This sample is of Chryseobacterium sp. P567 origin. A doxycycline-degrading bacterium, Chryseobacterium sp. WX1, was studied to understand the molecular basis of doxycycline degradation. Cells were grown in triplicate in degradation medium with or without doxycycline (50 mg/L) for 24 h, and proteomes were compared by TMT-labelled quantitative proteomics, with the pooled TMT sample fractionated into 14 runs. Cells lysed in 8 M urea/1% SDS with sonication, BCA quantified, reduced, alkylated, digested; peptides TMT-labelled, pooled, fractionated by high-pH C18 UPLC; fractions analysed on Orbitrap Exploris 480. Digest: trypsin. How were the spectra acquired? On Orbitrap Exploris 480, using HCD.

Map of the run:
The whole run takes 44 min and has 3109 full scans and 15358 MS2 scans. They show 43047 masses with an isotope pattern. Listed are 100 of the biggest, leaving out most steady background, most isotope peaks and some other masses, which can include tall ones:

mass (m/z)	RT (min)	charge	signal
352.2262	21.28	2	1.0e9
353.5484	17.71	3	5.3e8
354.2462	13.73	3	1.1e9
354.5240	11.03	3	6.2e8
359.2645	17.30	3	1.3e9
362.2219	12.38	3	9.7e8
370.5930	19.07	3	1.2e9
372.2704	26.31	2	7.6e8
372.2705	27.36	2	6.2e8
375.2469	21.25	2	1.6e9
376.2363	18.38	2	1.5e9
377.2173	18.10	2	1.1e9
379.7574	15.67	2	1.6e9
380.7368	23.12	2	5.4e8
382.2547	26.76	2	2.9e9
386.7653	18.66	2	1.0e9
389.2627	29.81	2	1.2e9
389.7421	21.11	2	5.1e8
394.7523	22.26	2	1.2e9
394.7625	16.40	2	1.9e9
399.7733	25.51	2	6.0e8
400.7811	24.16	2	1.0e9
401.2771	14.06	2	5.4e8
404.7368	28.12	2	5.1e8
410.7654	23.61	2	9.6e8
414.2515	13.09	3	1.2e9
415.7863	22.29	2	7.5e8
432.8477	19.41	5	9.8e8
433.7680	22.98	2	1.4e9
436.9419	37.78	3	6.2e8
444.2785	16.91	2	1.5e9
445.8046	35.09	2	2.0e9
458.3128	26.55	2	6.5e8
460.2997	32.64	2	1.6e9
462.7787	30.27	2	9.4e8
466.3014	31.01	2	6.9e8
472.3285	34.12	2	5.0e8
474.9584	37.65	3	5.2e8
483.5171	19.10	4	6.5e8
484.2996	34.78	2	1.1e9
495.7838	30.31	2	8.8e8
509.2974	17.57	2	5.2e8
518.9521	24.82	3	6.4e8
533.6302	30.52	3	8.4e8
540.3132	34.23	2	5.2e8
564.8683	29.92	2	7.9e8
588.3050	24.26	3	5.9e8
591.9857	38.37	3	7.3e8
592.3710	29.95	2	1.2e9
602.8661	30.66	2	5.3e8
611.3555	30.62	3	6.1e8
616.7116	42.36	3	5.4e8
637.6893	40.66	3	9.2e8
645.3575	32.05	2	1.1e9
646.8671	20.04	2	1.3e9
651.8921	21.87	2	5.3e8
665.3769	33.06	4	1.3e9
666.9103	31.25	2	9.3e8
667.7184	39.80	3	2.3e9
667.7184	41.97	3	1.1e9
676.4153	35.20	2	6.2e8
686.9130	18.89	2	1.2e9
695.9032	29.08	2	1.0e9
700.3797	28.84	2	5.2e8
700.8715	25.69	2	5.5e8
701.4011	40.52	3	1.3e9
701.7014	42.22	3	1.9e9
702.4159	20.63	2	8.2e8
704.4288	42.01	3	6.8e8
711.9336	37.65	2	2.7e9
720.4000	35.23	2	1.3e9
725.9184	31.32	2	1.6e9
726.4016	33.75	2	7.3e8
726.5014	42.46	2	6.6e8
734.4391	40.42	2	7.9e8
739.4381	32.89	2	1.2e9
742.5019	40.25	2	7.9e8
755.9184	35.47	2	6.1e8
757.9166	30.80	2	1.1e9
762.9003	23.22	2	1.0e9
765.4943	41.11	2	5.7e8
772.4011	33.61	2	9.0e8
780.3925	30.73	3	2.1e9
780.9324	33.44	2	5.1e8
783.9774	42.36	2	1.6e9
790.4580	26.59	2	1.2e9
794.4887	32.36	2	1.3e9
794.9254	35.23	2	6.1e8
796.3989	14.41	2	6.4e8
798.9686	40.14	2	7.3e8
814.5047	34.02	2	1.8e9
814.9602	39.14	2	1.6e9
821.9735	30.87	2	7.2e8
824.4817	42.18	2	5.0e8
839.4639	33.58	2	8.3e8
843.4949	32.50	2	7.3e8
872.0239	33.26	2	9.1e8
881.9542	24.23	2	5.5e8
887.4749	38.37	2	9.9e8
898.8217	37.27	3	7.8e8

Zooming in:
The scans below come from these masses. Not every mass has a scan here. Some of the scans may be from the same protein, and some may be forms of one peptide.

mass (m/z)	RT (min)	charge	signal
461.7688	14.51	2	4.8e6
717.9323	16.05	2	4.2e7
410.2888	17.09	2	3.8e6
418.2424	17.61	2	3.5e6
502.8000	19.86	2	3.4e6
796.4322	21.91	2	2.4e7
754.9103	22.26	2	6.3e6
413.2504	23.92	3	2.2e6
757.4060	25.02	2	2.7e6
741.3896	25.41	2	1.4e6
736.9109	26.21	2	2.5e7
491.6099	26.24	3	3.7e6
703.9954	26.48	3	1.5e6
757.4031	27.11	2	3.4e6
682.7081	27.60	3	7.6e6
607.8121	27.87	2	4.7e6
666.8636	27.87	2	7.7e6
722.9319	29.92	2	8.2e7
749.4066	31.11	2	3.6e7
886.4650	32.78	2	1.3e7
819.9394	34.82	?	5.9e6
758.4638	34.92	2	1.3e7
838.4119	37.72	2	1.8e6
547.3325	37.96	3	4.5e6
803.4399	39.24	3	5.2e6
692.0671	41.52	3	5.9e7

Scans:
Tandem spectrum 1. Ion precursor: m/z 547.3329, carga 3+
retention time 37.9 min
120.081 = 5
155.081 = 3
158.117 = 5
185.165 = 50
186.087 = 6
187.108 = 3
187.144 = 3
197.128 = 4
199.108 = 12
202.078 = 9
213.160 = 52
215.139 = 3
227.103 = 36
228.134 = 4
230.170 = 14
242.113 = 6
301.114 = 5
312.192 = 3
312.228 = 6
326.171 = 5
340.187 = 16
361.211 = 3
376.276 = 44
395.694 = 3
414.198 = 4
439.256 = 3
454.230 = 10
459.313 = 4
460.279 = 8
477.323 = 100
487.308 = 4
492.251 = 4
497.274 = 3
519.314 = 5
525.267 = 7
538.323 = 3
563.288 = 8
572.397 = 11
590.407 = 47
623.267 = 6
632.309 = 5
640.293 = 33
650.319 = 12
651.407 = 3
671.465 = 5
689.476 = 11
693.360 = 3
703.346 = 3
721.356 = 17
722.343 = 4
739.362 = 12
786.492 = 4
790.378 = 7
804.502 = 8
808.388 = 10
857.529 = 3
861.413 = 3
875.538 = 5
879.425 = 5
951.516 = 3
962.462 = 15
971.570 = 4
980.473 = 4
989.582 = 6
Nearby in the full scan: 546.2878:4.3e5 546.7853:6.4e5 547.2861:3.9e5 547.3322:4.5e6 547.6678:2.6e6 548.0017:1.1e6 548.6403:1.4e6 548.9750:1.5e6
Identified fragments:
m/z 376.276: y1 +K(tmt)
m/z 477.323: y2 +T
m/z 590.407: y3 +L
m/z 689.476: y4 +V
m/z 804.502: y5 +D
m/z 875.538: y6 +A
m/z 989.582: y7 +N
m/z 213.160: b2 +LV
m/z 312.228: b3 +V
m/z 538.323: b5 +PE
m/z 651.407: b6 +I
m/z 951.516: b9 +NAD
m/z 459.313: y2-H2O
m/z 572.397: y3-H2O
m/z 671.465: y4-H2O
m/z 786.492: y5-H2O
m/z 857.529: y6-H2O
m/z 971.570: y7-H2O
m/z 185.165: a2
m/z 186.087: internal NA
m/z 187.144: internal LT-CO
m/z 197.128: internal VP
m/z 199.108: internal PE-CO
m/z 215.139: internal LT
m/z 227.103: internal PE
m/z 228.134: internal IN
m/z 301.114: internal NAD
m/z 326.171: internal VPE
m/z 340.187: internal PEI
m/z 414.198: internal INAD
m/z 439.256: internal VPEI
m/z 454.230: internal PEIN
m/z 525.267: internal PEINA
m/z 640.293: internal PEINAD
m/z 230.170: tag ion
Best candidate: LVVPEINADVLTK(tmt)
Reliability: 0.99
Source protein: Aspartate-semialdehyde dehydrogenase (asd, A0AAD0YXN7, Chryseobacterium indologenes)

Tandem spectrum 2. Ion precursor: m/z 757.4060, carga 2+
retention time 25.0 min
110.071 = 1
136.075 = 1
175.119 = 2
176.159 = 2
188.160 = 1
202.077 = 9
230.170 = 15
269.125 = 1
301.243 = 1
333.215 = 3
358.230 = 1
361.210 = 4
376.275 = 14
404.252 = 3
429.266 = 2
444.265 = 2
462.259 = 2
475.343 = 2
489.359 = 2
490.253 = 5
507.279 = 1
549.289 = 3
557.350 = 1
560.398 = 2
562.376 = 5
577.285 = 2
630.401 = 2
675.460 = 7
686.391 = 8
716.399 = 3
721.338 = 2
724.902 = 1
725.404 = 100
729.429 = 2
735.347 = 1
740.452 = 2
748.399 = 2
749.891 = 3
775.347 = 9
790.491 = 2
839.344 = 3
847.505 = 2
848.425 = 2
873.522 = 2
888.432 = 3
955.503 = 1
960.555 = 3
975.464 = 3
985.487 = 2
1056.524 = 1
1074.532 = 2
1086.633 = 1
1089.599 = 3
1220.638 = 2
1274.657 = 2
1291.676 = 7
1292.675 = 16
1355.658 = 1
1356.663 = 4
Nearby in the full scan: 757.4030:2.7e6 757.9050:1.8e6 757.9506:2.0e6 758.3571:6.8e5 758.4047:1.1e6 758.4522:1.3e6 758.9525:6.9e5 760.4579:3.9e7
Identified fragments:
m/z 376.275: y1 +K(tmt)
m/z 475.343: y2 +V
m/z 562.376: y3 +S
m/z 675.460: y4 +I
m/z 790.491: y5 +D
m/z 361.210: b1 +(tmt)-M
m/z 490.253: b2 +E
m/z 577.285: b3 +S
m/z 839.344: b5 +M(ox)D
m/z 873.522: y6-CH4SO
m/z 960.555: y7-CH4SO
m/z 1089.599: y8-CH4SO
m/z 775.347: b5-CH4SO
m/z 888.432: b6-CH4SO
m/z 975.464: b7-CH4SO
m/z 1074.532: b8-CH4SO
m/z 333.215: a1
m/z 462.259: a2
m/z 549.289: a3
m/z 725.404: p-CH4SO++
m/z 748.399: p-H2O++
m/z 230.170: tag ion
Best candidate: (tmt)-MESM(ox)DISVK(tmt)
Reliability: 0.99
Source protein: Band 7 family protein (AOB46_13945, A0A0N0IVG0, Chryseobacterium indologenes)

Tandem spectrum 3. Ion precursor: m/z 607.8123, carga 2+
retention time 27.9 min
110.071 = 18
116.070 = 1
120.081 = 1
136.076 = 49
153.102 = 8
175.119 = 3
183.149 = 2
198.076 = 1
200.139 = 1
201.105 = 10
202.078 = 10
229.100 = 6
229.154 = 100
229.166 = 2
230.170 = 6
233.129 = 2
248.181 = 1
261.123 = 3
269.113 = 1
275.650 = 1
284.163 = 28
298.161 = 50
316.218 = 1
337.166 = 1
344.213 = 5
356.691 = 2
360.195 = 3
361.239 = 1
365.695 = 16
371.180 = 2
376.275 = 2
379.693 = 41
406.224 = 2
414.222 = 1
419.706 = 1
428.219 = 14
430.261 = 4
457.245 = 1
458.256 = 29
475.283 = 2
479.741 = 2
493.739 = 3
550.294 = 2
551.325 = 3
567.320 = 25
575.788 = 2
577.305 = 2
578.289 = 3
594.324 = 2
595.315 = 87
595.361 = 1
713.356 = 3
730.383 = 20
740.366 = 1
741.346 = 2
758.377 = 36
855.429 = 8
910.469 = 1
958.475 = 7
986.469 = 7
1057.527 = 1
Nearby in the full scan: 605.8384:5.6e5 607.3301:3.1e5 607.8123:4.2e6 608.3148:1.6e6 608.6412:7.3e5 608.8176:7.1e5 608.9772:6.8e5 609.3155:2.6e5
Identified fragments:
m/z 229.154: y2 +PL
m/z 360.195: y3 +M
m/z 457.245: y4 +P
m/z 344.213: b1 +(tmt)-N
m/z 458.256: b2 +N
m/z 595.315: b3 +H
m/z 758.377: b4 +Y
m/z 379.693: b4++
m/z 855.429: b5 +P
m/z 428.219: b5++
m/z 986.469: b6 +M
m/z 493.739: b6++
m/z 577.305: b3-H2O
m/z 578.289: b3-NH3
m/z 740.366: b4-H2O
m/z 741.346: b4-NH3
m/z 371.180: b4-NH3++
m/z 419.706: b5-NH3++
m/z 316.218: a1
m/z 430.261: a2
m/z 567.320: a3
m/z 730.383: a4
m/z 958.475: a6
m/z 201.105: internal PM-CO
m/z 229.100: internal PM
m/z 233.129: internal YP-CO
m/z 261.123: internal YP
m/z 110.071: immonium H
m/z 136.076: immonium Y
m/z 230.170: tag ion
Best candidate: (tmt)-NNHYPMPL
Reliability: 0.99
Source protein: Aspartate-semialdehyde dehydrogenase (asd, A0AAD0YXN7, Chryseobacterium indologenes)

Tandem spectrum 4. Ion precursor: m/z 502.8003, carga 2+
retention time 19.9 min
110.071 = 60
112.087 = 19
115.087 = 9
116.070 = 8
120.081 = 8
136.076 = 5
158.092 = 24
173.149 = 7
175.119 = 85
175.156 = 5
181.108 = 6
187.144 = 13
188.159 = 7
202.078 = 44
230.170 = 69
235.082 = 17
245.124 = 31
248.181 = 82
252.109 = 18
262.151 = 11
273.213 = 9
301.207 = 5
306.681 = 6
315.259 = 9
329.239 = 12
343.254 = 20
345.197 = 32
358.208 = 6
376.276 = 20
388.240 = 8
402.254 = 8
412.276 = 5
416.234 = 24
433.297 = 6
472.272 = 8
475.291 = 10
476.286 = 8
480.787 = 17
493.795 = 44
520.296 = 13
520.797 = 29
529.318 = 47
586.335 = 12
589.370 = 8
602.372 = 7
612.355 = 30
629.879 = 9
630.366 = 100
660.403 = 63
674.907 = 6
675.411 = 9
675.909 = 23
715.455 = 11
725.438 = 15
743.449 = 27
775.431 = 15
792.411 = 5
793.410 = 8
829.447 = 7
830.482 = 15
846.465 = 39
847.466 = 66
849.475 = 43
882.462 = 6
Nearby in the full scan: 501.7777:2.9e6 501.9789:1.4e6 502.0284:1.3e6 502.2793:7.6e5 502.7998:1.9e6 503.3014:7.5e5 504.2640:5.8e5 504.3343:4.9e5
Identified fragments:
m/z 175.119: y1 +R
m/z 262.151: y2 +S
m/z 476.286: y4 +TI
m/z 589.370: y5 +L
m/z 660.403: y6 +A
m/z 345.197: b1 +(tmt)-D
m/z 416.234: b2 +A
m/z 529.318: b3 +L
m/z 630.366: b4 +T
m/z 743.449: b5 +I
m/z 830.482: b6 +S
m/z 158.092: y1-NH3
m/z 245.124: y2-NH3
m/z 358.208: y3-NH3
m/z 612.355: b4-H2O
m/z 725.438: b5-H2O
m/z 388.240: a2
m/z 602.372: a4
m/z 715.455: a5
m/z 493.795: p-H2O++
m/z 112.087: immonium R-NH3
m/z 230.170: tag ion
Best candidate: (tmt)-DALTISR
Reliability: 0.99
Source protein: Hemin receptor (EU348_08330, A0A411DLN4, Chryseobacterium indologenes)

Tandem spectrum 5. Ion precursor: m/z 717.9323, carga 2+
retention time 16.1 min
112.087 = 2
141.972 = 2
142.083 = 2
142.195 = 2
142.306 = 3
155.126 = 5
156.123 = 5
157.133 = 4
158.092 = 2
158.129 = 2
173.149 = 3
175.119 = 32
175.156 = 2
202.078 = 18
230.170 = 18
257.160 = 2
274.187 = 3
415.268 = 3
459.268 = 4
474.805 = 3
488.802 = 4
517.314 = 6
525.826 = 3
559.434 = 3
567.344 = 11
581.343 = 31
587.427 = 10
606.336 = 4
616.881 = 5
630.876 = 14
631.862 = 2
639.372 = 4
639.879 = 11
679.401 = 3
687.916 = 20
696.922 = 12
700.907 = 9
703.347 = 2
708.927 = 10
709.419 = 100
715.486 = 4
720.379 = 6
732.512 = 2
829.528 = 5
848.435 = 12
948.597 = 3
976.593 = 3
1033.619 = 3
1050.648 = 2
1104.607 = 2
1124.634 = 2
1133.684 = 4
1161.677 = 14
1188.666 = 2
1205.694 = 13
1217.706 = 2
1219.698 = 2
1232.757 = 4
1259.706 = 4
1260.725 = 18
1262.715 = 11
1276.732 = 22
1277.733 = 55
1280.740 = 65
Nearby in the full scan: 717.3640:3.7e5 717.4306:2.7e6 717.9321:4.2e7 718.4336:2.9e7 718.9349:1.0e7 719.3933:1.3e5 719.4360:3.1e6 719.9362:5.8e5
Identified fragments:
m/z 175.119: y1 +R
m/z 274.187: y2 +V
m/z 459.268: y4 +GQ
m/z 606.336: y5 +F
m/z 720.379: y6 +N
m/z 848.435: y7 +Q
m/z 587.427: b1 +(tmt)-K(tmt)
m/z 715.486: b2 +Q
m/z 829.528: b3 +N
m/z 976.593: b4 +F
m/z 488.802: b4++
m/z 1033.619: b5 +G
m/z 517.314: b5++
m/z 1161.677: b6 +Q
m/z 581.343: b6++
m/z 630.876: b7++ +V
m/z 158.092: y1-NH3
m/z 257.160: y2-NH3
m/z 703.347: y6-NH3
m/z 559.434: a1
m/z 948.597: a4
m/z 1133.684: a6
m/z 708.927: p-H2O++
m/z 709.419: p-NH3++
m/z 112.087: immonium R-NH3
m/z 230.170: tag ion
Best candidate: (tmt)-K(tmt)QNFGQVR
Reliability: 0.99
Source protein: TerD family protein (EU348_14690, A0A411DPR9, Chryseobacterium indologenes)

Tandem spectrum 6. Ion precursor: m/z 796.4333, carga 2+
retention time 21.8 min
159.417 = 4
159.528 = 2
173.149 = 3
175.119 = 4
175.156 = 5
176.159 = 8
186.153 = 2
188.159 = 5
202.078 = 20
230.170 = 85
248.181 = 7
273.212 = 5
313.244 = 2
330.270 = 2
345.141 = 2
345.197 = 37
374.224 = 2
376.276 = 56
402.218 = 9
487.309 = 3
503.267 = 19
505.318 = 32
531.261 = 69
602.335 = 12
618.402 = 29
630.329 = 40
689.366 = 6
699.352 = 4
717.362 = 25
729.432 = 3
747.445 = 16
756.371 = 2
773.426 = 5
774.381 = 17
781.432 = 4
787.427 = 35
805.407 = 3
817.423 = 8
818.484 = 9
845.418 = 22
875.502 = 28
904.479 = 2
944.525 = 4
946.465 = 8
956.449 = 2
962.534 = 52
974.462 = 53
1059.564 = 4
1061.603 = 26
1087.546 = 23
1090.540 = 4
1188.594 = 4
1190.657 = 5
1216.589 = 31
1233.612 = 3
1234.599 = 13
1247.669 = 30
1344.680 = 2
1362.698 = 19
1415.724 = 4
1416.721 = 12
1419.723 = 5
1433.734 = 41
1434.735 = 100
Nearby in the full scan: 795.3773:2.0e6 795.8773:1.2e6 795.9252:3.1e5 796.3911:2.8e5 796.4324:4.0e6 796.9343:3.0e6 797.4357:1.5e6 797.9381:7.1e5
Identified fragments:
m/z 376.276: y1 +K(tmt)
m/z 505.318: y2 +E
m/z 618.402: y3 +I
m/z 747.445: y4 +E
m/z 818.484: y5 +A
m/z 875.502: y6 +G
m/z 962.534: y7 +S
m/z 1061.603: y8 +V
m/z 1247.669: y10 +GE
m/z 345.197: b1 +(tmt)-N(deam)
m/z 402.218: b2 +G
m/z 531.261: b3 +E
m/z 630.329: b4 +V
m/z 717.362: b5 +S
m/z 774.381: b6 +G
m/z 845.418: b7 +A
m/z 974.462: b8 +E
m/z 1087.546: b9 +I
m/z 1216.589: b10 +E
m/z 487.309: y2-H2O
m/z 729.432: y4-H2O
m/z 944.525: y7-H2O
m/z 699.352: b5-H2O
m/z 756.371: b6-H2O
m/z 956.449: b8-H2O
m/z 374.224: a2
m/z 503.267: a3
m/z 602.335: a4
m/z 689.366: a5
m/z 817.423: a7
m/z 946.465: a8
m/z 1188.594: a10
m/z 787.427: p-H2O++
m/z 345.141: internal SGAE
m/z 230.170: tag ion
Best candidate: (tmt)-N(deam)GEVSGAEIEK(tmt)
Reliability: 0.99
Source protein: C-type cytochrome (EU348_13255, A0A411DP69, Chryseobacterium indologenes)

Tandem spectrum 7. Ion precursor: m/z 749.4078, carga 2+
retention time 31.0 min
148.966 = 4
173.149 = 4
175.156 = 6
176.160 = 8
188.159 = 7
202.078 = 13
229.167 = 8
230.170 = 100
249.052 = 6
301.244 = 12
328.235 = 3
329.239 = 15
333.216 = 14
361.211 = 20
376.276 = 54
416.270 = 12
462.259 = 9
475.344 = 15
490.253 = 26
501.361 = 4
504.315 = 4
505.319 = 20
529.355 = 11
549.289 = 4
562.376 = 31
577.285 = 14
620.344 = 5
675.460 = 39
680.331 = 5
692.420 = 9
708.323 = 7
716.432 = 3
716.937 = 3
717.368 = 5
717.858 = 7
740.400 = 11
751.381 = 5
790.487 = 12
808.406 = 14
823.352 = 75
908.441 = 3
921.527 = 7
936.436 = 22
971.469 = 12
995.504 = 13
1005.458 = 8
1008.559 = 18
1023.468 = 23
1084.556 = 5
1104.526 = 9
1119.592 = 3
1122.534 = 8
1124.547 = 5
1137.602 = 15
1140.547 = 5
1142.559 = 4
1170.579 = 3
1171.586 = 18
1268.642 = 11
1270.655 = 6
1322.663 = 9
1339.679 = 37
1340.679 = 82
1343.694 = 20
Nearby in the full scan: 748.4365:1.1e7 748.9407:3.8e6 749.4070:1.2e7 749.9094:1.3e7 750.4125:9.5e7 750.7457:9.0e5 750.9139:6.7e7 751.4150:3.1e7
Relative to scan 2, the neutral mass is about 16.00 Da lighter. Shared peaks include scan 2's b1, b2, b3, y1, y2, y3, y4 and y5. Shifted by that mass: that scan's b5 to 823.352.
Identified fragments:
m/z 376.276: y1 +K(tmt)
m/z 475.344: y2 +V
m/z 562.376: y3 +S
m/z 675.460: y4 +I
m/z 790.487: y5 +D
m/z 921.527: y6 +M
m/z 1008.559: y7 +S
m/z 1137.602: y8 +E
m/z 361.211: b1 +(tmt)-M
m/z 490.253: b2 +E
m/z 577.285: b3 +S
m/z 708.323: b4 +M
m/z 823.352: b5 +D
m/z 936.436: b6 +I
m/z 1023.468: b7 +S
m/z 1122.534: b8 +V
m/z 1119.592: y8-H2O
m/z 1005.458: b7-H2O
m/z 1104.526: b8-H2O
m/z 333.216: a1
m/z 462.259: a2
m/z 549.289: a3
m/z 680.331: a4
m/z 908.441: a6
m/z 740.400: p-H2O++
m/z 230.170: tag ion
Best candidate: (tmt)-MESMDISVK(tmt)
Reliability: 0.99
Source protein: Band 7 family protein (AOB46_13945, A0A0N0IVG0, Chryseobacterium indologenes)

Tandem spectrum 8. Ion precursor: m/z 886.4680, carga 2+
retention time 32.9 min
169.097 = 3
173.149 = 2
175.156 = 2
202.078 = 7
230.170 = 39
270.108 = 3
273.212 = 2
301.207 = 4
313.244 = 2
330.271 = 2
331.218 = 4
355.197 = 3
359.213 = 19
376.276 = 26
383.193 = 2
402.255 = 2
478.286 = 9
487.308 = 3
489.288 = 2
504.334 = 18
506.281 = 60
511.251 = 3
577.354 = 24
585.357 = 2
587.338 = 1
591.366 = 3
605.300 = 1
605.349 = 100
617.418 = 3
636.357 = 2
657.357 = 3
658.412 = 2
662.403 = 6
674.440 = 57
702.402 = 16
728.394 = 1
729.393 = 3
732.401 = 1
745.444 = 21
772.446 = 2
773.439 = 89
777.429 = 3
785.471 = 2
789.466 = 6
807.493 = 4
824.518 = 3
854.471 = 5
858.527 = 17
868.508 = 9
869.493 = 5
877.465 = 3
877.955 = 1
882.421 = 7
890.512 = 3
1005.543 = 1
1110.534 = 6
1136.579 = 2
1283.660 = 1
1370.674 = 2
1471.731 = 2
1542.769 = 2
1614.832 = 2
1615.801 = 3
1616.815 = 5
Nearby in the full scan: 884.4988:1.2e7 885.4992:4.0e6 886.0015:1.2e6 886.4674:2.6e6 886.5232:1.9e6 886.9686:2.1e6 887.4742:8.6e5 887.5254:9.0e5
Identified fragments:
m/z 376.276: y1 +K(tmt)
m/z 504.334: y2 +Q
m/z 591.366: y3 +S
m/z 662.403: y4 +A
m/z 777.429: y5 +D
m/z 890.512: y6 +I
m/z 1005.543: y7 +D
m/z 1136.579: y8 +M
m/z 1283.660: y9 +F
m/z 1370.674: y10 +S
m/z 1471.731: y11 +T
m/z 301.207: b1 +(tmt)-A
m/z 402.255: b2 +T
m/z 489.288: b3 +S
m/z 636.357: b4 +F
m/z 882.421: b6 +MD
m/z 1110.534: b8 +ID
m/z 487.308: y2-NH3
m/z 273.212: a1
m/z 877.465: p-H2O++
m/z 877.955: p-NH3++
m/z 230.170: tag ion
Best candidate: (tmt)-ATSFMDIDASQK(tmt)
Reliability: 0.99
Source protein: Vgr family protein (EG352_20480, A0AAD0YX13, Chryseobacterium indologenes)

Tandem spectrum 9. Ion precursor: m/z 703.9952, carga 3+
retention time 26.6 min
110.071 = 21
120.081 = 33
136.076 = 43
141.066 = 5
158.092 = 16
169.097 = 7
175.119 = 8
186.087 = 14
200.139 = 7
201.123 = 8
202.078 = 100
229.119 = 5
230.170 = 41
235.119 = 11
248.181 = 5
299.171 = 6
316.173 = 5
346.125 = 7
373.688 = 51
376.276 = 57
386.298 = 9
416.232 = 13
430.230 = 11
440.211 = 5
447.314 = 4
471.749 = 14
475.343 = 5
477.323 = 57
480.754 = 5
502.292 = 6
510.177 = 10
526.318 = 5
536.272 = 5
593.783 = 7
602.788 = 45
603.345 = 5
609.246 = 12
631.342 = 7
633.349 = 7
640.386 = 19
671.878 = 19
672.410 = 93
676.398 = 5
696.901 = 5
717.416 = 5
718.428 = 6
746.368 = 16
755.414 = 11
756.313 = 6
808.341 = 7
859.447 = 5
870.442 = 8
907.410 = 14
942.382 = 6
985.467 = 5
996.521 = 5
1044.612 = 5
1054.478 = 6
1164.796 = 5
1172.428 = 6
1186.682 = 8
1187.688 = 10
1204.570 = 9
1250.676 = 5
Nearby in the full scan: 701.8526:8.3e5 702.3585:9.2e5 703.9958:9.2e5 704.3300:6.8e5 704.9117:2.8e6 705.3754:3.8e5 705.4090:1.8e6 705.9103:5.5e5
Identified fragments:
m/z 376.276: y1 +K(tmt)
m/z 477.323: y2 +T
m/z 640.386: y3 +Y
m/z 755.414: y4 +D
m/z 870.442: y5 +D
m/z 985.467: y6 +D
m/z 186.087: b2 +NA
m/z 299.171: b3 +L
m/z 808.341: b7
m/z 907.410: b8 +V
m/z 1054.478: b9 +F
m/z 593.783: y8-NH3++
m/z 158.092: a2
m/z 510.177: internal PHC(cam)D
m/z 609.246: internal PHC(cam)DV
m/z 756.313: internal PHC(cam)DVF
m/z 110.071: immonium H
m/z 120.081: immonium F
m/z 136.076: immonium Y
m/z 230.170: tag ion
Best candidate: NALPHC(cam)DVFADDDYTK(tmt)
Reliability: 0.99
Source protein: Aspartate-semialdehyde dehydrogenase (asd, A0AAD0YXN7, Chryseobacterium indologenes)

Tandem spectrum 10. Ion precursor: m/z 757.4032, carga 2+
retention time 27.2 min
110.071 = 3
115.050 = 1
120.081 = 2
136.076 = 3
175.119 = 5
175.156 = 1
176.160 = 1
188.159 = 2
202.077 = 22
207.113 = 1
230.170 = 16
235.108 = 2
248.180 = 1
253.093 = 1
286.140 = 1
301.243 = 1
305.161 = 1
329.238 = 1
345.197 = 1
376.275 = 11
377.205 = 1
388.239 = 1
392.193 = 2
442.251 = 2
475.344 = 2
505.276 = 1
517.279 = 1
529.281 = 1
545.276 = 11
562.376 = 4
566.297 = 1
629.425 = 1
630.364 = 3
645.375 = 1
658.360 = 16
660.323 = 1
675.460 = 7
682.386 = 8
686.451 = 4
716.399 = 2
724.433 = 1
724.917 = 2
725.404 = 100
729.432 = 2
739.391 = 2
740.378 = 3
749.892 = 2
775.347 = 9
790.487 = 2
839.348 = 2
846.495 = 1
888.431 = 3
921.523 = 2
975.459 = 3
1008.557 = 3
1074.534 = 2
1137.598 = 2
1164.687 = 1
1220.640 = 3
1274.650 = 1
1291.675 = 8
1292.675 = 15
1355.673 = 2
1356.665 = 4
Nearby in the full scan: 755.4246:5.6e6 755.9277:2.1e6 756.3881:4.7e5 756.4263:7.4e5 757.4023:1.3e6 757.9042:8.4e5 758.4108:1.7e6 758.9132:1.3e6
The same precursor as scan 2, but 2 min later. A modification may sit on another residue here, which would move the fragments between the two sites. Recurring here: scan 2's b5, y1, y2, y3, y4 and y5.
Identified fragments:
m/z 376.275: y1 +K(tmt)
m/z 475.344: y2 +V
m/z 562.376: y3 +S
m/z 675.460: y4 +I
m/z 790.487: y5 +D
m/z 921.523: y6 +M
m/z 1008.557: y7 +S
m/z 1137.598: y8 +E
m/z 377.205: b1 +(tmt)-M(ox)
m/z 839.348: b5
m/z 442.251: b2-CH4SO
m/z 529.281: b3-CH4SO
m/z 660.323: b4-CH4SO
m/z 775.347: b5-CH4SO
m/z 888.431: b6-CH4SO
m/z 975.459: b7-CH4SO
m/z 1074.534: b8-CH4SO
m/z 725.404: p-CH4SO++
m/z 230.170: tag ion
Best candidate: (tmt)-M(ox)ESMDISVK(tmt)
Reliability: 0.90
Source protein: Band 7 family protein (AOB46_13945, A0A0N0IVG0, Chryseobacterium indologenes)

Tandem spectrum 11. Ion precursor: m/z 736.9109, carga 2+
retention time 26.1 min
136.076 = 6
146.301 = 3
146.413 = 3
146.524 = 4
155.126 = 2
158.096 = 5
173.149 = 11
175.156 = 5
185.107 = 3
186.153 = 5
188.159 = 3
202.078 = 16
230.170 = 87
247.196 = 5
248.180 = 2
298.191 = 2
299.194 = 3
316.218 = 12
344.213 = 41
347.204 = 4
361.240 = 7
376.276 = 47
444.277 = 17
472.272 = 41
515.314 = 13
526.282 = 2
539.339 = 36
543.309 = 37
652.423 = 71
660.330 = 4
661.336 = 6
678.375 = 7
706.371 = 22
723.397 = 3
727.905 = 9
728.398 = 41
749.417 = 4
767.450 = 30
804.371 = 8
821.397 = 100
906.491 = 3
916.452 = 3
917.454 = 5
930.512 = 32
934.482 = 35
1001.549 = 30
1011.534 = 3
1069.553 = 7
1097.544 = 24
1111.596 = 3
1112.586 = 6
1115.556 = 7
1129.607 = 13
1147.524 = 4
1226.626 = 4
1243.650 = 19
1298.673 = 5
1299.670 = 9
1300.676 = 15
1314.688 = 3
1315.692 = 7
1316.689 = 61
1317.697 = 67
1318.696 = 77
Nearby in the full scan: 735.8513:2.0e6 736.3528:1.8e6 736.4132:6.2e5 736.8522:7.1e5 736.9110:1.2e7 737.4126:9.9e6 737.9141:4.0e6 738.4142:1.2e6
Identified fragments:
m/z 376.276: y1 +K(tmt)
m/z 539.339: y2 +Y
m/z 652.423: y3 +L
m/z 767.450: y4 +D
m/z 930.512: y5 +Y
m/z 1001.549: y6 +A
m/z 1129.607: y7 +Q
m/z 344.213: b1 +(tmt)-N
m/z 472.272: b2 +Q
m/z 543.309: b3 +A
m/z 706.371: b4 +Y
m/z 821.397: b5 +D
m/z 934.482: b6 +L
m/z 1097.544: b7 +Y
m/z 1111.596: y7-H2O
m/z 1112.586: y7-NH3
m/z 526.282: b3-NH3
m/z 804.371: b5-NH3
m/z 917.454: b6-NH3
m/z 316.218: a1
m/z 444.277: a2
m/z 515.314: a3
m/z 678.375: a4
m/z 906.491: a6
m/z 1069.553: a7
m/z 727.905: p-H2O++
m/z 728.398: p-NH3++
m/z 136.076: immonium Y
m/z 230.170: tag ion
Best candidate: (tmt)-NQAYDLYK(tmt)
Reliability: 0.99
Source protein: DUF4237 domain-containing protein (EU348_10930, A0A411DMU2, Chryseobacterium indologenes)

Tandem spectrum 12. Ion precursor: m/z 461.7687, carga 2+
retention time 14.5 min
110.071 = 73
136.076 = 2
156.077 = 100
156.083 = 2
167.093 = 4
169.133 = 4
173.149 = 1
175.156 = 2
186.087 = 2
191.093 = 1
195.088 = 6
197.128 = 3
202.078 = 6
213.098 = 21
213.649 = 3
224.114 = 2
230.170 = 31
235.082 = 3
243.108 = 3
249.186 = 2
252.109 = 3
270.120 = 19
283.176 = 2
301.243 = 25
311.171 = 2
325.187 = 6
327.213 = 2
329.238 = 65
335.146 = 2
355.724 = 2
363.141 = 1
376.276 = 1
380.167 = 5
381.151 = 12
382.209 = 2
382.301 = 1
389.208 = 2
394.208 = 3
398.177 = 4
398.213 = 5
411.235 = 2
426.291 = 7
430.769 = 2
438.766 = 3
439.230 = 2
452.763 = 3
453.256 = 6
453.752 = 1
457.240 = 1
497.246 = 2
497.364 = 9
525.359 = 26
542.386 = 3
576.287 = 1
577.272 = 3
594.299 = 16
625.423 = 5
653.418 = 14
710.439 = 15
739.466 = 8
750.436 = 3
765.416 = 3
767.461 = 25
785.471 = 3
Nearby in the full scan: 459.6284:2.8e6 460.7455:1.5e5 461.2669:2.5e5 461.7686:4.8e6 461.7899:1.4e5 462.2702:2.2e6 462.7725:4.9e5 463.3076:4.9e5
Identified fragments:
m/z 156.077: y1 +H
m/z 213.098: y2 +G
m/z 270.120: y3 +G
m/z 398.177: y4 +Q
m/z 497.246: y5 +V
m/z 594.299: y6 +P
m/z 329.238: b1 +(tmt)-V
m/z 426.291: b2 +P
m/z 525.359: b3 +V
m/z 653.418: b4 +Q
m/z 710.439: b5 +G
m/z 767.461: b6 +G
m/z 195.088: y2-H2O
m/z 252.109: y3-H2O
m/z 380.167: y4-H2O
m/z 381.151: y4-NH3
m/z 577.272: y6-NH3
m/z 750.436: b6-NH3
m/z 301.243: a1
m/z 497.364: a3
m/z 625.423: a4
m/z 739.466: a6
m/z 452.763: p-H2O++
m/z 453.256: p-NH3++
m/z 169.133: internal PV-CO
m/z 186.087: internal QG
m/z 197.128: internal PV
m/z 243.108: internal QGG
m/z 325.187: internal PVQ
m/z 382.209: internal PVQG
m/z 439.230: internal PVQGG
m/z 110.071: immonium H
m/z 230.170: tag ion
Best candidate: (tmt)-VPVQGGH
Reliability: 0.99
Source protein: Aspartate-semialdehyde dehydrogenase (asd, A0AAD0YXN7, Chryseobacterium indologenes)

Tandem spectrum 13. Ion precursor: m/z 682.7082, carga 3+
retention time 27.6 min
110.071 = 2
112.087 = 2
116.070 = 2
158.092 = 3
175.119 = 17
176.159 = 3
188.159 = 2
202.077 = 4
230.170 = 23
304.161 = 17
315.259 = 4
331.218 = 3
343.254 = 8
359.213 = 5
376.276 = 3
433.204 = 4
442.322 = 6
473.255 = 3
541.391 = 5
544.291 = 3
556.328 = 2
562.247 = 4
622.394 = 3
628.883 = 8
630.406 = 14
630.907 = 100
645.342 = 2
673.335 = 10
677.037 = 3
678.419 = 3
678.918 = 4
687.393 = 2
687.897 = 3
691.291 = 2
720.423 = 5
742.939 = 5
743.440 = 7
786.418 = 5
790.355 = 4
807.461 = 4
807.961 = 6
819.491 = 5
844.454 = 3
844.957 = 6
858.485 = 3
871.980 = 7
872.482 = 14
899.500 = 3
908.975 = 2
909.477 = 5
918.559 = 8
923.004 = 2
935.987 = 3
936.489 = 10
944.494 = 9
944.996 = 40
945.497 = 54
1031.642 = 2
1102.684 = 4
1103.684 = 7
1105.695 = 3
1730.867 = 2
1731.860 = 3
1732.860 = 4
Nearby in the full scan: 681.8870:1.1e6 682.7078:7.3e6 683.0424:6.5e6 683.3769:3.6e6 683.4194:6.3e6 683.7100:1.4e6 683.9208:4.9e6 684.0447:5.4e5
Identified fragments:
m/z 175.119: y1 +R
m/z 304.161: y2 +E
m/z 433.204: y3 +E
m/z 562.247: y4 +E
m/z 691.291: y5 +E
m/z 790.355: y6 +V
m/z 687.393: y9++ +ILK(tmt)
m/z 844.454: y12++ +NAE
m/z 359.213: b1 +(tmt)-E
m/z 473.255: b2 +N
m/z 544.291: b3 +A
m/z 673.335: b4 +E
m/z 786.418: b5 +I
m/z 899.500: b6 +L
m/z 628.883: b7++ +K(tmt)
m/z 678.419: b8++ +V
m/z 742.939: b9++ +E
m/z 807.461: b10++ +E
m/z 871.980: b11++ +E
m/z 158.092: y1-NH3
m/z 331.218: a1
m/z 645.342: a4
m/z 677.037: p-NH3+++
m/z 112.087: immonium R-NH3
m/z 230.170: tag ion
m/z 678.918: b8++ iso1
m/z 687.897: y9++ iso1
m/z 743.440: b9++ iso1
m/z 807.961: b10++ iso1
m/z 844.957: y12++ iso1
m/z 872.482: b11++ iso1
Best candidate: (tmt)-ENAEILK(tmt)VEEEER
Reliability: 0.99
Source protein: Band 7 family protein (AOB46_13945, A0A0N0IVG0, Chryseobacterium indologenes)

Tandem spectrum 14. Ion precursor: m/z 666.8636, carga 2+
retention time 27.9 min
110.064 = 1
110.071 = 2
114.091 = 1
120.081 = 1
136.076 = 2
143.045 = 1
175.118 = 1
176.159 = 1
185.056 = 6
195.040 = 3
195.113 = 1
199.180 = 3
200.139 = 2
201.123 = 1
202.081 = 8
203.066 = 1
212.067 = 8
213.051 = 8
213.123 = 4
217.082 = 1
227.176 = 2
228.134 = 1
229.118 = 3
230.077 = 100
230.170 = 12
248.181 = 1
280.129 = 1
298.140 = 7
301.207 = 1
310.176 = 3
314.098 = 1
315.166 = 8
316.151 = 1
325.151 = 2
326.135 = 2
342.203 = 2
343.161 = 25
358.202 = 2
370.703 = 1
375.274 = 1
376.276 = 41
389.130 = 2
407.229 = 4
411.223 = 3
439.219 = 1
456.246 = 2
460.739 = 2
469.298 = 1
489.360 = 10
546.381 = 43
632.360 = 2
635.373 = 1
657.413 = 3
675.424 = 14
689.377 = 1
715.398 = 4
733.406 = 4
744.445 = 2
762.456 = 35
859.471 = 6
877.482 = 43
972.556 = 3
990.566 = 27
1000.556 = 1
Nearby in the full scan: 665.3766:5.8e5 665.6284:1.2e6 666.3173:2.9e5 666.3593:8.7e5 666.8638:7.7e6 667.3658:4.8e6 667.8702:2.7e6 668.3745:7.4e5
Identified fragments:
m/z 376.276: y1 +K(tmt)
m/z 489.360: y2 +I
m/z 546.381: y3 +G
m/z 675.424: y4 +E
m/z 762.456: y5 +S
m/z 877.482: y6 +D
m/z 990.566: y7 +L
m/z 230.077: b2 +DN
m/z 343.161: b3 +I
m/z 456.246: b4 +L
m/z 657.413: y4-H2O
m/z 744.445: y5-H2O
m/z 859.471: y6-H2O
m/z 972.556: y7-H2O
m/z 212.067: b2-H2O
m/z 213.051: b2-NH3
m/z 325.151: b3-H2O
m/z 326.135: b3-NH3
m/z 439.219: b4-NH3
m/z 202.081: a2
m/z 315.166: a3
m/z 185.056: internal DS-H2O
m/z 199.180: internal IL-CO
m/z 200.139: internal NI-CO
m/z 201.123: internal LD-CO
m/z 203.066: internal DS
m/z 217.082: internal SE
m/z 227.176: internal IL
m/z 228.134: internal NI
m/z 229.118: internal LD
m/z 298.140: internal LDS-H2O
m/z 316.151: internal LDS
m/z 342.203: internal ILD
m/z 389.130: internal DSEG
m/z 230.170: tag ion
Best candidate: DNILDSEGIK(tmt)
Reliability: 0.99
Source protein: Band 7 family protein (AOB46_13945, A0A0N0IVG0, Chryseobacterium indologenes)

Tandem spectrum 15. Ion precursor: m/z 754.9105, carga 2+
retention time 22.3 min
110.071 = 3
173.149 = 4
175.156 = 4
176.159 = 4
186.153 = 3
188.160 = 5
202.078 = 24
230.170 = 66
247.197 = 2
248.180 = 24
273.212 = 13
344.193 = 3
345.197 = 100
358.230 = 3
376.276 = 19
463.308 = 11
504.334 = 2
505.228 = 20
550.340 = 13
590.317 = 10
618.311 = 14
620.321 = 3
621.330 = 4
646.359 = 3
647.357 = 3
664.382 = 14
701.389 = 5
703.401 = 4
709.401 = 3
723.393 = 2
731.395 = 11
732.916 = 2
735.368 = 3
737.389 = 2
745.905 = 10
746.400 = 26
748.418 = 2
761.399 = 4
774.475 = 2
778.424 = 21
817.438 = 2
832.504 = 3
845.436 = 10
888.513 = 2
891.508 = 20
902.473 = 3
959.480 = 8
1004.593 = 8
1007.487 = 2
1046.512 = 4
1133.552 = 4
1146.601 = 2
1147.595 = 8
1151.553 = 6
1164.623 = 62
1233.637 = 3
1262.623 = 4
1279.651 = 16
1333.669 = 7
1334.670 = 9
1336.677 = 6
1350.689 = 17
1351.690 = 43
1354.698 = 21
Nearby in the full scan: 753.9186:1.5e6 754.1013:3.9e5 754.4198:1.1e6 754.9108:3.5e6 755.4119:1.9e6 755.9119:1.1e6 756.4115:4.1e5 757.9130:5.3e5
Identified fragments:
m/z 376.276: y1 +K(tmt)
m/z 463.308: y2 +S
m/z 550.340: y3 +S
m/z 664.382: y4 +N
m/z 778.424: y5 +N
m/z 891.508: y6 +L
m/z 1004.593: y7 +I
m/z 1164.623: y8 +C(cam)
m/z 345.197: b1 +(tmt)-N(deam)
m/z 505.228: b2 +C(cam)
m/z 618.311: b3 +I
m/z 731.395: b4 +L
m/z 845.436: b5 +N
m/z 959.480: b6 +N
m/z 1046.512: b7 +S
m/z 1133.552: b8 +S
m/z 647.357: y4-NH3
m/z 761.399: y5-NH3
m/z 1147.595: y8-NH3
m/z 590.317: a3
m/z 703.401: a4
m/z 817.438: a5
m/z 745.905: p-H2O++
m/z 746.400: p-NH3++
m/z 230.170: tag ion
Best candidate: (tmt)-N(deam)C(cam)ILNNSSK(tmt)
Reliability: 0.99
Source protein: Uncharacterized protein (EG352_04845, A0A4U8VIG1, Chryseobacterium indologenes)

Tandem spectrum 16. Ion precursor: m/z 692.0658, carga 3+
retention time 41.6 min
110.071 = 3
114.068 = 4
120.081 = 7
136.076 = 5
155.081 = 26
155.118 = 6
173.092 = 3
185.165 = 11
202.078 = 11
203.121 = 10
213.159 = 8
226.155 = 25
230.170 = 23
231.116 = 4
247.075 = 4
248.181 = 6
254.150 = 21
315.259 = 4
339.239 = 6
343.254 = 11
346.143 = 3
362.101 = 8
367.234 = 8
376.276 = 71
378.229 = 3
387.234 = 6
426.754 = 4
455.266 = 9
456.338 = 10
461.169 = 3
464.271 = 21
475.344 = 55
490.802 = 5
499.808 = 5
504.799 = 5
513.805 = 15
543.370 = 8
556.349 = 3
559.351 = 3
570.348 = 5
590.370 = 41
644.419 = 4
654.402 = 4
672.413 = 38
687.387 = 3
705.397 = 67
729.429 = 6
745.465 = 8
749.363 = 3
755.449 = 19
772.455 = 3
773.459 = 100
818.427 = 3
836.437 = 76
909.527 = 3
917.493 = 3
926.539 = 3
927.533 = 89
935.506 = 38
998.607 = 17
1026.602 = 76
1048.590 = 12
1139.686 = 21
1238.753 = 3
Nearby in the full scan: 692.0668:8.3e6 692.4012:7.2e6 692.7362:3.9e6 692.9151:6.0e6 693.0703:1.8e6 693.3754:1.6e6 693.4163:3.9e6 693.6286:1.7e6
Identified fragments:
m/z 376.276: y1 +K(tmt)
m/z 475.344: y2 +V
m/z 590.370: y3 +N(deam)
m/z 705.397: y4 +D
m/z 836.437: y5 +M
m/z 935.506: y6 +V
m/z 1048.590: y7 +I
m/z 343.254: b1 +(tmt)-I
m/z 456.338: b2 +L
m/z 543.370: b3 +S
m/z 672.413: b4 +E
m/z 773.459: b5 +T
m/z 927.533: b7 +PG
m/z 1026.602: b8 +V
m/z 1139.686: b9 +I
m/z 1238.753: b10 +V
m/z 687.387: y4-H2O
m/z 818.427: y5-H2O
m/z 917.493: y6-H2O
m/z 654.402: b4-H2O
m/z 755.449: b5-H2O
m/z 909.527: b7-H2O
m/z 315.259: a1
m/z 644.419: a4
m/z 745.465: a5
m/z 998.607: a8
m/z 155.081: internal PG
m/z 185.165: internal VI-CO
m/z 203.121: internal VM-CO
m/z 213.159: internal VI
m/z 231.116: internal VM
m/z 247.075: internal MD
m/z 254.150: internal PGV
m/z 346.143: internal VMD
m/z 362.101: internal MDN(deam)
m/z 367.234: internal PGVI
m/z 461.169: internal VMDN(deam)
m/z 230.170: tag ion
Best candidate: (tmt)-ILSETPGVIVMDN(deam)VK(tmt)
Reliability: 0.99
Source protein: a variant or close relative of Aspartate-semialdehyde dehydrogenase (asd, A0AAD0YXN7, Chryseobacterium indologenes)

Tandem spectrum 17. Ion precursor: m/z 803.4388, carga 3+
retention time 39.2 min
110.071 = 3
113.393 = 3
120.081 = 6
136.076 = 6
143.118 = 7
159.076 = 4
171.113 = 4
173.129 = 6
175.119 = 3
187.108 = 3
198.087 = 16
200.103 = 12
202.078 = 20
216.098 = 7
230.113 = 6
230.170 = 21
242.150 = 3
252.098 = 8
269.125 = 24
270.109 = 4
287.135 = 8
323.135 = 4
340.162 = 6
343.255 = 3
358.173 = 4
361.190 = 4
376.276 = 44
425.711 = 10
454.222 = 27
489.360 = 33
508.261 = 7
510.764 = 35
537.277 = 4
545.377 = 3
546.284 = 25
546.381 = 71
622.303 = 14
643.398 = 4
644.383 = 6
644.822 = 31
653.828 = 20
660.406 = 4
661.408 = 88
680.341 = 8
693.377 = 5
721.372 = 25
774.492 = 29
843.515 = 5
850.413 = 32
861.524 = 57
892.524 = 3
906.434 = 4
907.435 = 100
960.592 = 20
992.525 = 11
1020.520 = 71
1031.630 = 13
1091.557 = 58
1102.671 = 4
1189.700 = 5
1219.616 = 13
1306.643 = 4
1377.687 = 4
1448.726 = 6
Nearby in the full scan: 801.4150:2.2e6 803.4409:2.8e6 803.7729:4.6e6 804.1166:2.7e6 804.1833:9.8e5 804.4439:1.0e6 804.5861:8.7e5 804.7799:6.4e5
Identified fragments:
m/z 376.276: y1 +K(tmt)
m/z 489.360: y2 +L
m/z 546.381: y3 +G
m/z 661.408: y4 +N(deam)
m/z 774.492: y5 +I
m/z 861.524: y6 +S
m/z 960.592: y7 +V
m/z 1031.630: y8 +A
m/z 1102.671: y9 +A
m/z 1189.700: y10 +S
m/z 508.261: b2 +(tmt)-YD
m/z 622.303: b3 +N
m/z 721.372: b4 +V
m/z 850.413: b5 +E
m/z 907.435: b6 +G
m/z 1020.520: b7 +L
m/z 1091.557: b8 +A
m/z 1219.616: b9 +Q
m/z 1306.643: b10 +S
m/z 1377.687: b11 +A
m/z 1448.726: b12 +A
m/z 643.398: y4-H2O
m/z 644.383: y4-NH3
m/z 843.515: y6-H2O
m/z 693.377: a4
m/z 992.525: a7
m/z 143.118: internal GL-CO
m/z 159.076: internal SA
m/z 171.113: internal GL
m/z 187.108: internal VS
m/z 198.087: internal QS-H2O
m/z 200.103: internal AQ
m/z 216.098: internal QS
m/z 230.113: internal SAA
m/z 242.150: internal GLA
m/z 269.125: internal AQS-H2O
m/z 287.135: internal AQS
m/z 358.173: internal AQSA
m/z 136.076: immonium Y
m/z 230.170: tag ion
Best candidate: (tmt)-YDNVEGLAQSAAVSIN(deam)GLK(tmt)
Reliability: 0.99
Source protein: MCE family protein (EU348_13330, A0A411DP20, Chryseobacterium indologenes)

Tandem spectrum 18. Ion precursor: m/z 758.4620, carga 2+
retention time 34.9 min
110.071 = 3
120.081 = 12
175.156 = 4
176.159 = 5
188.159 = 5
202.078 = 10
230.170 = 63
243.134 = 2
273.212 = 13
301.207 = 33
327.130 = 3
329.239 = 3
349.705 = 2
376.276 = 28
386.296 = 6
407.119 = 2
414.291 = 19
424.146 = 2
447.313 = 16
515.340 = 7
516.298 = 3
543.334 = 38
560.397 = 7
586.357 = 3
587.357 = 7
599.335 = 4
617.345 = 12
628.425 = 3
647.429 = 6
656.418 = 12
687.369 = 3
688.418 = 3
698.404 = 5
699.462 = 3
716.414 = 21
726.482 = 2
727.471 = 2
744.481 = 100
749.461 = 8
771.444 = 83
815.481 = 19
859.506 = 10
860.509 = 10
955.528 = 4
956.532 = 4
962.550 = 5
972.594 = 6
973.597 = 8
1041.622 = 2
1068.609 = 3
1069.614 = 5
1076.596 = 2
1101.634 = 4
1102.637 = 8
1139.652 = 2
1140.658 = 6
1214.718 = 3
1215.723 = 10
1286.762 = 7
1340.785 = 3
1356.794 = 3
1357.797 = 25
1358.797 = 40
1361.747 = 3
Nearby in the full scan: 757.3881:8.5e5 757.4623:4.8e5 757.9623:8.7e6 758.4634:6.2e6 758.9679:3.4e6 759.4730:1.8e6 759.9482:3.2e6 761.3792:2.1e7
Identified fragments:
m/z 376.276: y1 +K(tmt)
m/z 447.313: y2 +A
m/z 560.397: y3 +L
m/z 647.429: y4 +S
m/z 744.481: y5 +P
m/z 859.506: y6 +D
m/z 972.594: y7 +L
m/z 1101.634: y8 +E
m/z 1214.718: y9 +L
m/z 301.207: b1 +(tmt)-A
m/z 414.291: b2 +L
m/z 543.334: b3 +E
m/z 656.418: b4 +L
m/z 771.444: b5 +D
m/z 955.528: b7 +PS
m/z 1068.609: b8 +L
m/z 1139.652: b9 +A
m/z 273.212: a1
m/z 386.296: a2
m/z 515.340: a3
m/z 628.425: a4
m/z 243.134: internal LE
m/z 230.170: tag ion
m/z 860.509: y6 iso1
m/z 956.532: b7 iso1
m/z 973.597: y7 iso1
m/z 1069.614: b8 iso1
m/z 1102.637: y8 iso1
m/z 1140.658: b9 iso1
m/z 1215.723: y9 iso1
Best candidate: (tmt)-ALELDPSLAK(tmt) selected as M+1
Reliability: 0.99
Source protein: Tetratricopeptide repeat protein (EU348_19385, A0A411DS72, Chryseobacterium indologenes)

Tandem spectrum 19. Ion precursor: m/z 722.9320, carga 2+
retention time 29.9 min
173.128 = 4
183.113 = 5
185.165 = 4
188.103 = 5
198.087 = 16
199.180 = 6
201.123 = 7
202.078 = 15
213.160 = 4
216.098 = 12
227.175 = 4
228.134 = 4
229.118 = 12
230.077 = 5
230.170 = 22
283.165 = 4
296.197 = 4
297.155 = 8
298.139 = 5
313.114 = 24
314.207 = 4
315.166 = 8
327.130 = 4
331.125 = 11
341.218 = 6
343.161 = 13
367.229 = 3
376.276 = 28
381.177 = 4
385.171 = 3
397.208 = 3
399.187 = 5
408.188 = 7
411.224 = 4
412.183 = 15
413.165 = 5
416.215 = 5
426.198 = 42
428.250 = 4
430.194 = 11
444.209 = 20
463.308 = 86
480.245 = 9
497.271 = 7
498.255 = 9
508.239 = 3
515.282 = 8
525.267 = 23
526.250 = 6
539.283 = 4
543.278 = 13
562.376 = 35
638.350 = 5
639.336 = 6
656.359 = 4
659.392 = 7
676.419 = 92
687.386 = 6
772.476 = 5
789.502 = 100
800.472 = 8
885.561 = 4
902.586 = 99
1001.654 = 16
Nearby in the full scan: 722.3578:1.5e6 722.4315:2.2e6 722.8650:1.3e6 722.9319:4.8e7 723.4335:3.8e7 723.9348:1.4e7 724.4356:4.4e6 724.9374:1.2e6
Identified fragments:
m/z 376.276: y1 +K(tmt)
m/z 463.308: y2 +S
m/z 562.376: y3 +V
m/z 676.419: y4 +N
m/z 789.502: y5 +I
m/z 902.586: y6 +I
m/z 1001.654: y7 +V
m/z 229.118: b2 +LD
m/z 343.161: b3 +N
m/z 444.209: b4 +T
m/z 543.278: b5 +V
m/z 656.359: b6 +I
m/z 659.392: y4-NH3
m/z 772.476: y5-NH3
m/z 885.561: y6-NH3
m/z 426.198: b4-H2O
m/z 525.267: b5-H2O
m/z 526.250: b5-NH3
m/z 638.350: b6-H2O
m/z 639.336: b6-NH3
m/z 201.123: a2
m/z 315.166: a3
m/z 416.215: a4
m/z 515.282: a5
m/z 185.165: internal VI-CO
m/z 188.103: internal NT-CO
m/z 198.087: internal NT-H2O
m/z 199.180: internal II-CO
m/z 213.160: internal VI
m/z 216.098: internal NT
m/z 227.175: internal II
m/z 228.134: internal IN
m/z 230.077: internal DN
m/z 296.197: internal TVI-H2O
m/z 313.114: internal DNT-H2O
m/z 314.207: internal TVI
m/z 331.125: internal DNT
m/z 341.218: internal IIN
m/z 428.250: internal NTVI
m/z 430.194: internal DNTV
m/z 230.170: tag ion
Best candidate: LDNTVIINVSK(tmt)
Reliability: 0.99
Source protein: Thiol peroxidase (tpx, A0A411DM60, Chryseobacterium indologenes)

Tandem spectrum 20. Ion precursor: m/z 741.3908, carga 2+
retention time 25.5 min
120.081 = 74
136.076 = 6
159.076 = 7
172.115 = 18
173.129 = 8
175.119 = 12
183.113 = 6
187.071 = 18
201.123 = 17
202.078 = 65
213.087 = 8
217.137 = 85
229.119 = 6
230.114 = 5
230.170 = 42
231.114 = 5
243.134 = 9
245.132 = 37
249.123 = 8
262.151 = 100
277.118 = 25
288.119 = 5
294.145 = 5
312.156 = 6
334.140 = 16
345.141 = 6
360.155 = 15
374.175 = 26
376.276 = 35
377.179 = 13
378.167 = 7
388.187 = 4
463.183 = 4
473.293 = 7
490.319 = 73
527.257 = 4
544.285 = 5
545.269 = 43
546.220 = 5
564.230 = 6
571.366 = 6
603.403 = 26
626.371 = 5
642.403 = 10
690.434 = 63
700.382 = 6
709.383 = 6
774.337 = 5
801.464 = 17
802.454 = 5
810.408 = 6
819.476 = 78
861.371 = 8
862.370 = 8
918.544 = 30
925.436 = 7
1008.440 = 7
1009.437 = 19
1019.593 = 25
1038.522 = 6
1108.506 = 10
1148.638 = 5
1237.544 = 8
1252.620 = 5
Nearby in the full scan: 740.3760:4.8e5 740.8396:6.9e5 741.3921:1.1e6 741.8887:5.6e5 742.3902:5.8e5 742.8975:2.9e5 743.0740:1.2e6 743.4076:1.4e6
Identified fragments:
m/z 376.276: y1 +K(tmt)
m/z 490.319: y2 +N
m/z 603.403: y3 +I
m/z 690.434: y4 +S
m/z 819.476: y5 +E
m/z 918.544: y6 +V
m/z 1019.593: y7 +T
m/z 1148.638: y8 +E
m/z 187.071: b2 +GE
m/z 334.140: b3 +F
m/z 463.183: b4 +E
m/z 564.230: b5 +T
m/z 473.293: y2-NH3
m/z 801.464: y5-H2O
m/z 802.454: y5-NH3
m/z 546.220: b5-H2O
m/z 774.337: b7-H2O
m/z 159.076: a2
m/z 173.129: internal TV-CO
m/z 183.113: internal TV-H2O
m/z 201.123: internal TV
m/z 229.119: internal VE
m/z 249.123: internal EF-CO
m/z 277.118: internal EF
m/z 360.155: internal FET-H2O
m/z 378.167: internal FET
m/z 120.081: immonium F
m/z 230.170: tag ion
Best candidate: GEFETVESINK(tmt)
Reliability: 0.99
Source protein: Insulinase family protein (EU348_15440, A0A411DQ42, Chryseobacterium indologenes)

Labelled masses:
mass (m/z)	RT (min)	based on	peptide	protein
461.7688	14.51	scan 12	(tmt)-VPVQGGH	asd
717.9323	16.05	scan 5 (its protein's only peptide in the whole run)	(tmt)-K(tmt)QNFGQVR	TerD family protein (A0A411DPR9) (rests on one peptide)
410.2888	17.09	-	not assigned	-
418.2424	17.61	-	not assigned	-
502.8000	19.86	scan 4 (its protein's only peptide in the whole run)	(tmt)-DALTISR	Hemin receptor (A0A411DLN4) (rests on one peptide)
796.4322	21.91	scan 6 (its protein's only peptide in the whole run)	(tmt)-N(deam)GEVSGAEIEK(tmt)	C-type cytochrome (A0A411DP69) (rests on one peptide)
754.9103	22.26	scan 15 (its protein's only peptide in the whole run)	(tmt)-N(deam)C(cam)ILNNSSK(tmt)	Uncharacterized protein (A0A4U8VIG1) (rests on one peptide)
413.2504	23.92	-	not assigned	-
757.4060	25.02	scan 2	(tmt)-MESM(ox)DISVK(tmt)	Band 7 family protein (A0A0N0IVG0)
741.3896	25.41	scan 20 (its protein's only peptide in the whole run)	GEFETVESINK(tmt)	Insulinase family protein (A0A411DQ42) (rests on one peptide)
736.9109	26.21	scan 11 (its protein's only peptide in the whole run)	(tmt)-NQAYDLYK(tmt)	DUF4237 domain-containing protein (A0A411DMU2) (rests on one peptide)
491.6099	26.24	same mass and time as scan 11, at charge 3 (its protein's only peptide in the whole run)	(tmt)-NQAYDLYK(tmt)	DUF4237 domain-containing protein (A0A411DMU2) (rests on one peptide)
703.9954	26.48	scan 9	NALPHC(cam)DVFADDDYTK(tmt)	asd
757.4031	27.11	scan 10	(tmt)-M(ox)ESMDISVK(tmt)	Band 7 family protein (A0A0N0IVG0)
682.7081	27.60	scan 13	(tmt)-ENAEILK(tmt)VEEEER	Band 7 family protein (A0A0N0IVG0)
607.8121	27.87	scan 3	(tmt)-NNHYPMPL	asd
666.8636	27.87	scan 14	DNILDSEGIK(tmt)	Band 7 family protein (A0A0N0IVG0)
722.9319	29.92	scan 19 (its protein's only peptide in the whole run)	LDNTVIINVSK(tmt)	tpx (rests on one peptide)
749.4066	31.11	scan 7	(tmt)-MESMDISVK(tmt)	Band 7 family protein (A0A0N0IVG0)
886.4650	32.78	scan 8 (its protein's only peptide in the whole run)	(tmt)-ATSFMDIDASQK(tmt)	Vgr family protein (A0AAD0YX13) (rests on one peptide)
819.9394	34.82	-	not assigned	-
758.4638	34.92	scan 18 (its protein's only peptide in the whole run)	(tmt)-ALELDPSLAK(tmt) selected as M+1	Tetratricopeptide repeat protein (A0A411DS72) (rests on one peptide)
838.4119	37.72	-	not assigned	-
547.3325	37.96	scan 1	LVVPEINADVLTK(tmt)	asd
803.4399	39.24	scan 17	(tmt)-YDNVEGLAQSAAVSIN(deam)GLK(tmt)	MCE family protein (A0A411DP20)
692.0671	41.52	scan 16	(tmt)-ILSETPGVIVMDN(deam)VK(tmt)	a variant or close relative of asd

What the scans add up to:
- Scans 1, 3, 9, 12 and 16: 5 peptides of Aspartate-semialdehyde dehydrogenase (asd, A0AAD0YXN7, Chryseobacterium indologenes) or of its close relatives.
- Scans 2, 7, 10, 13 and 14: 3 peptides of Band 7 family protein (AOB46_13945, A0A0N0IVG0, Chryseobacterium indologenes). These scans cover residues 60-68, 190-199 and 259-271 of its 673 residues.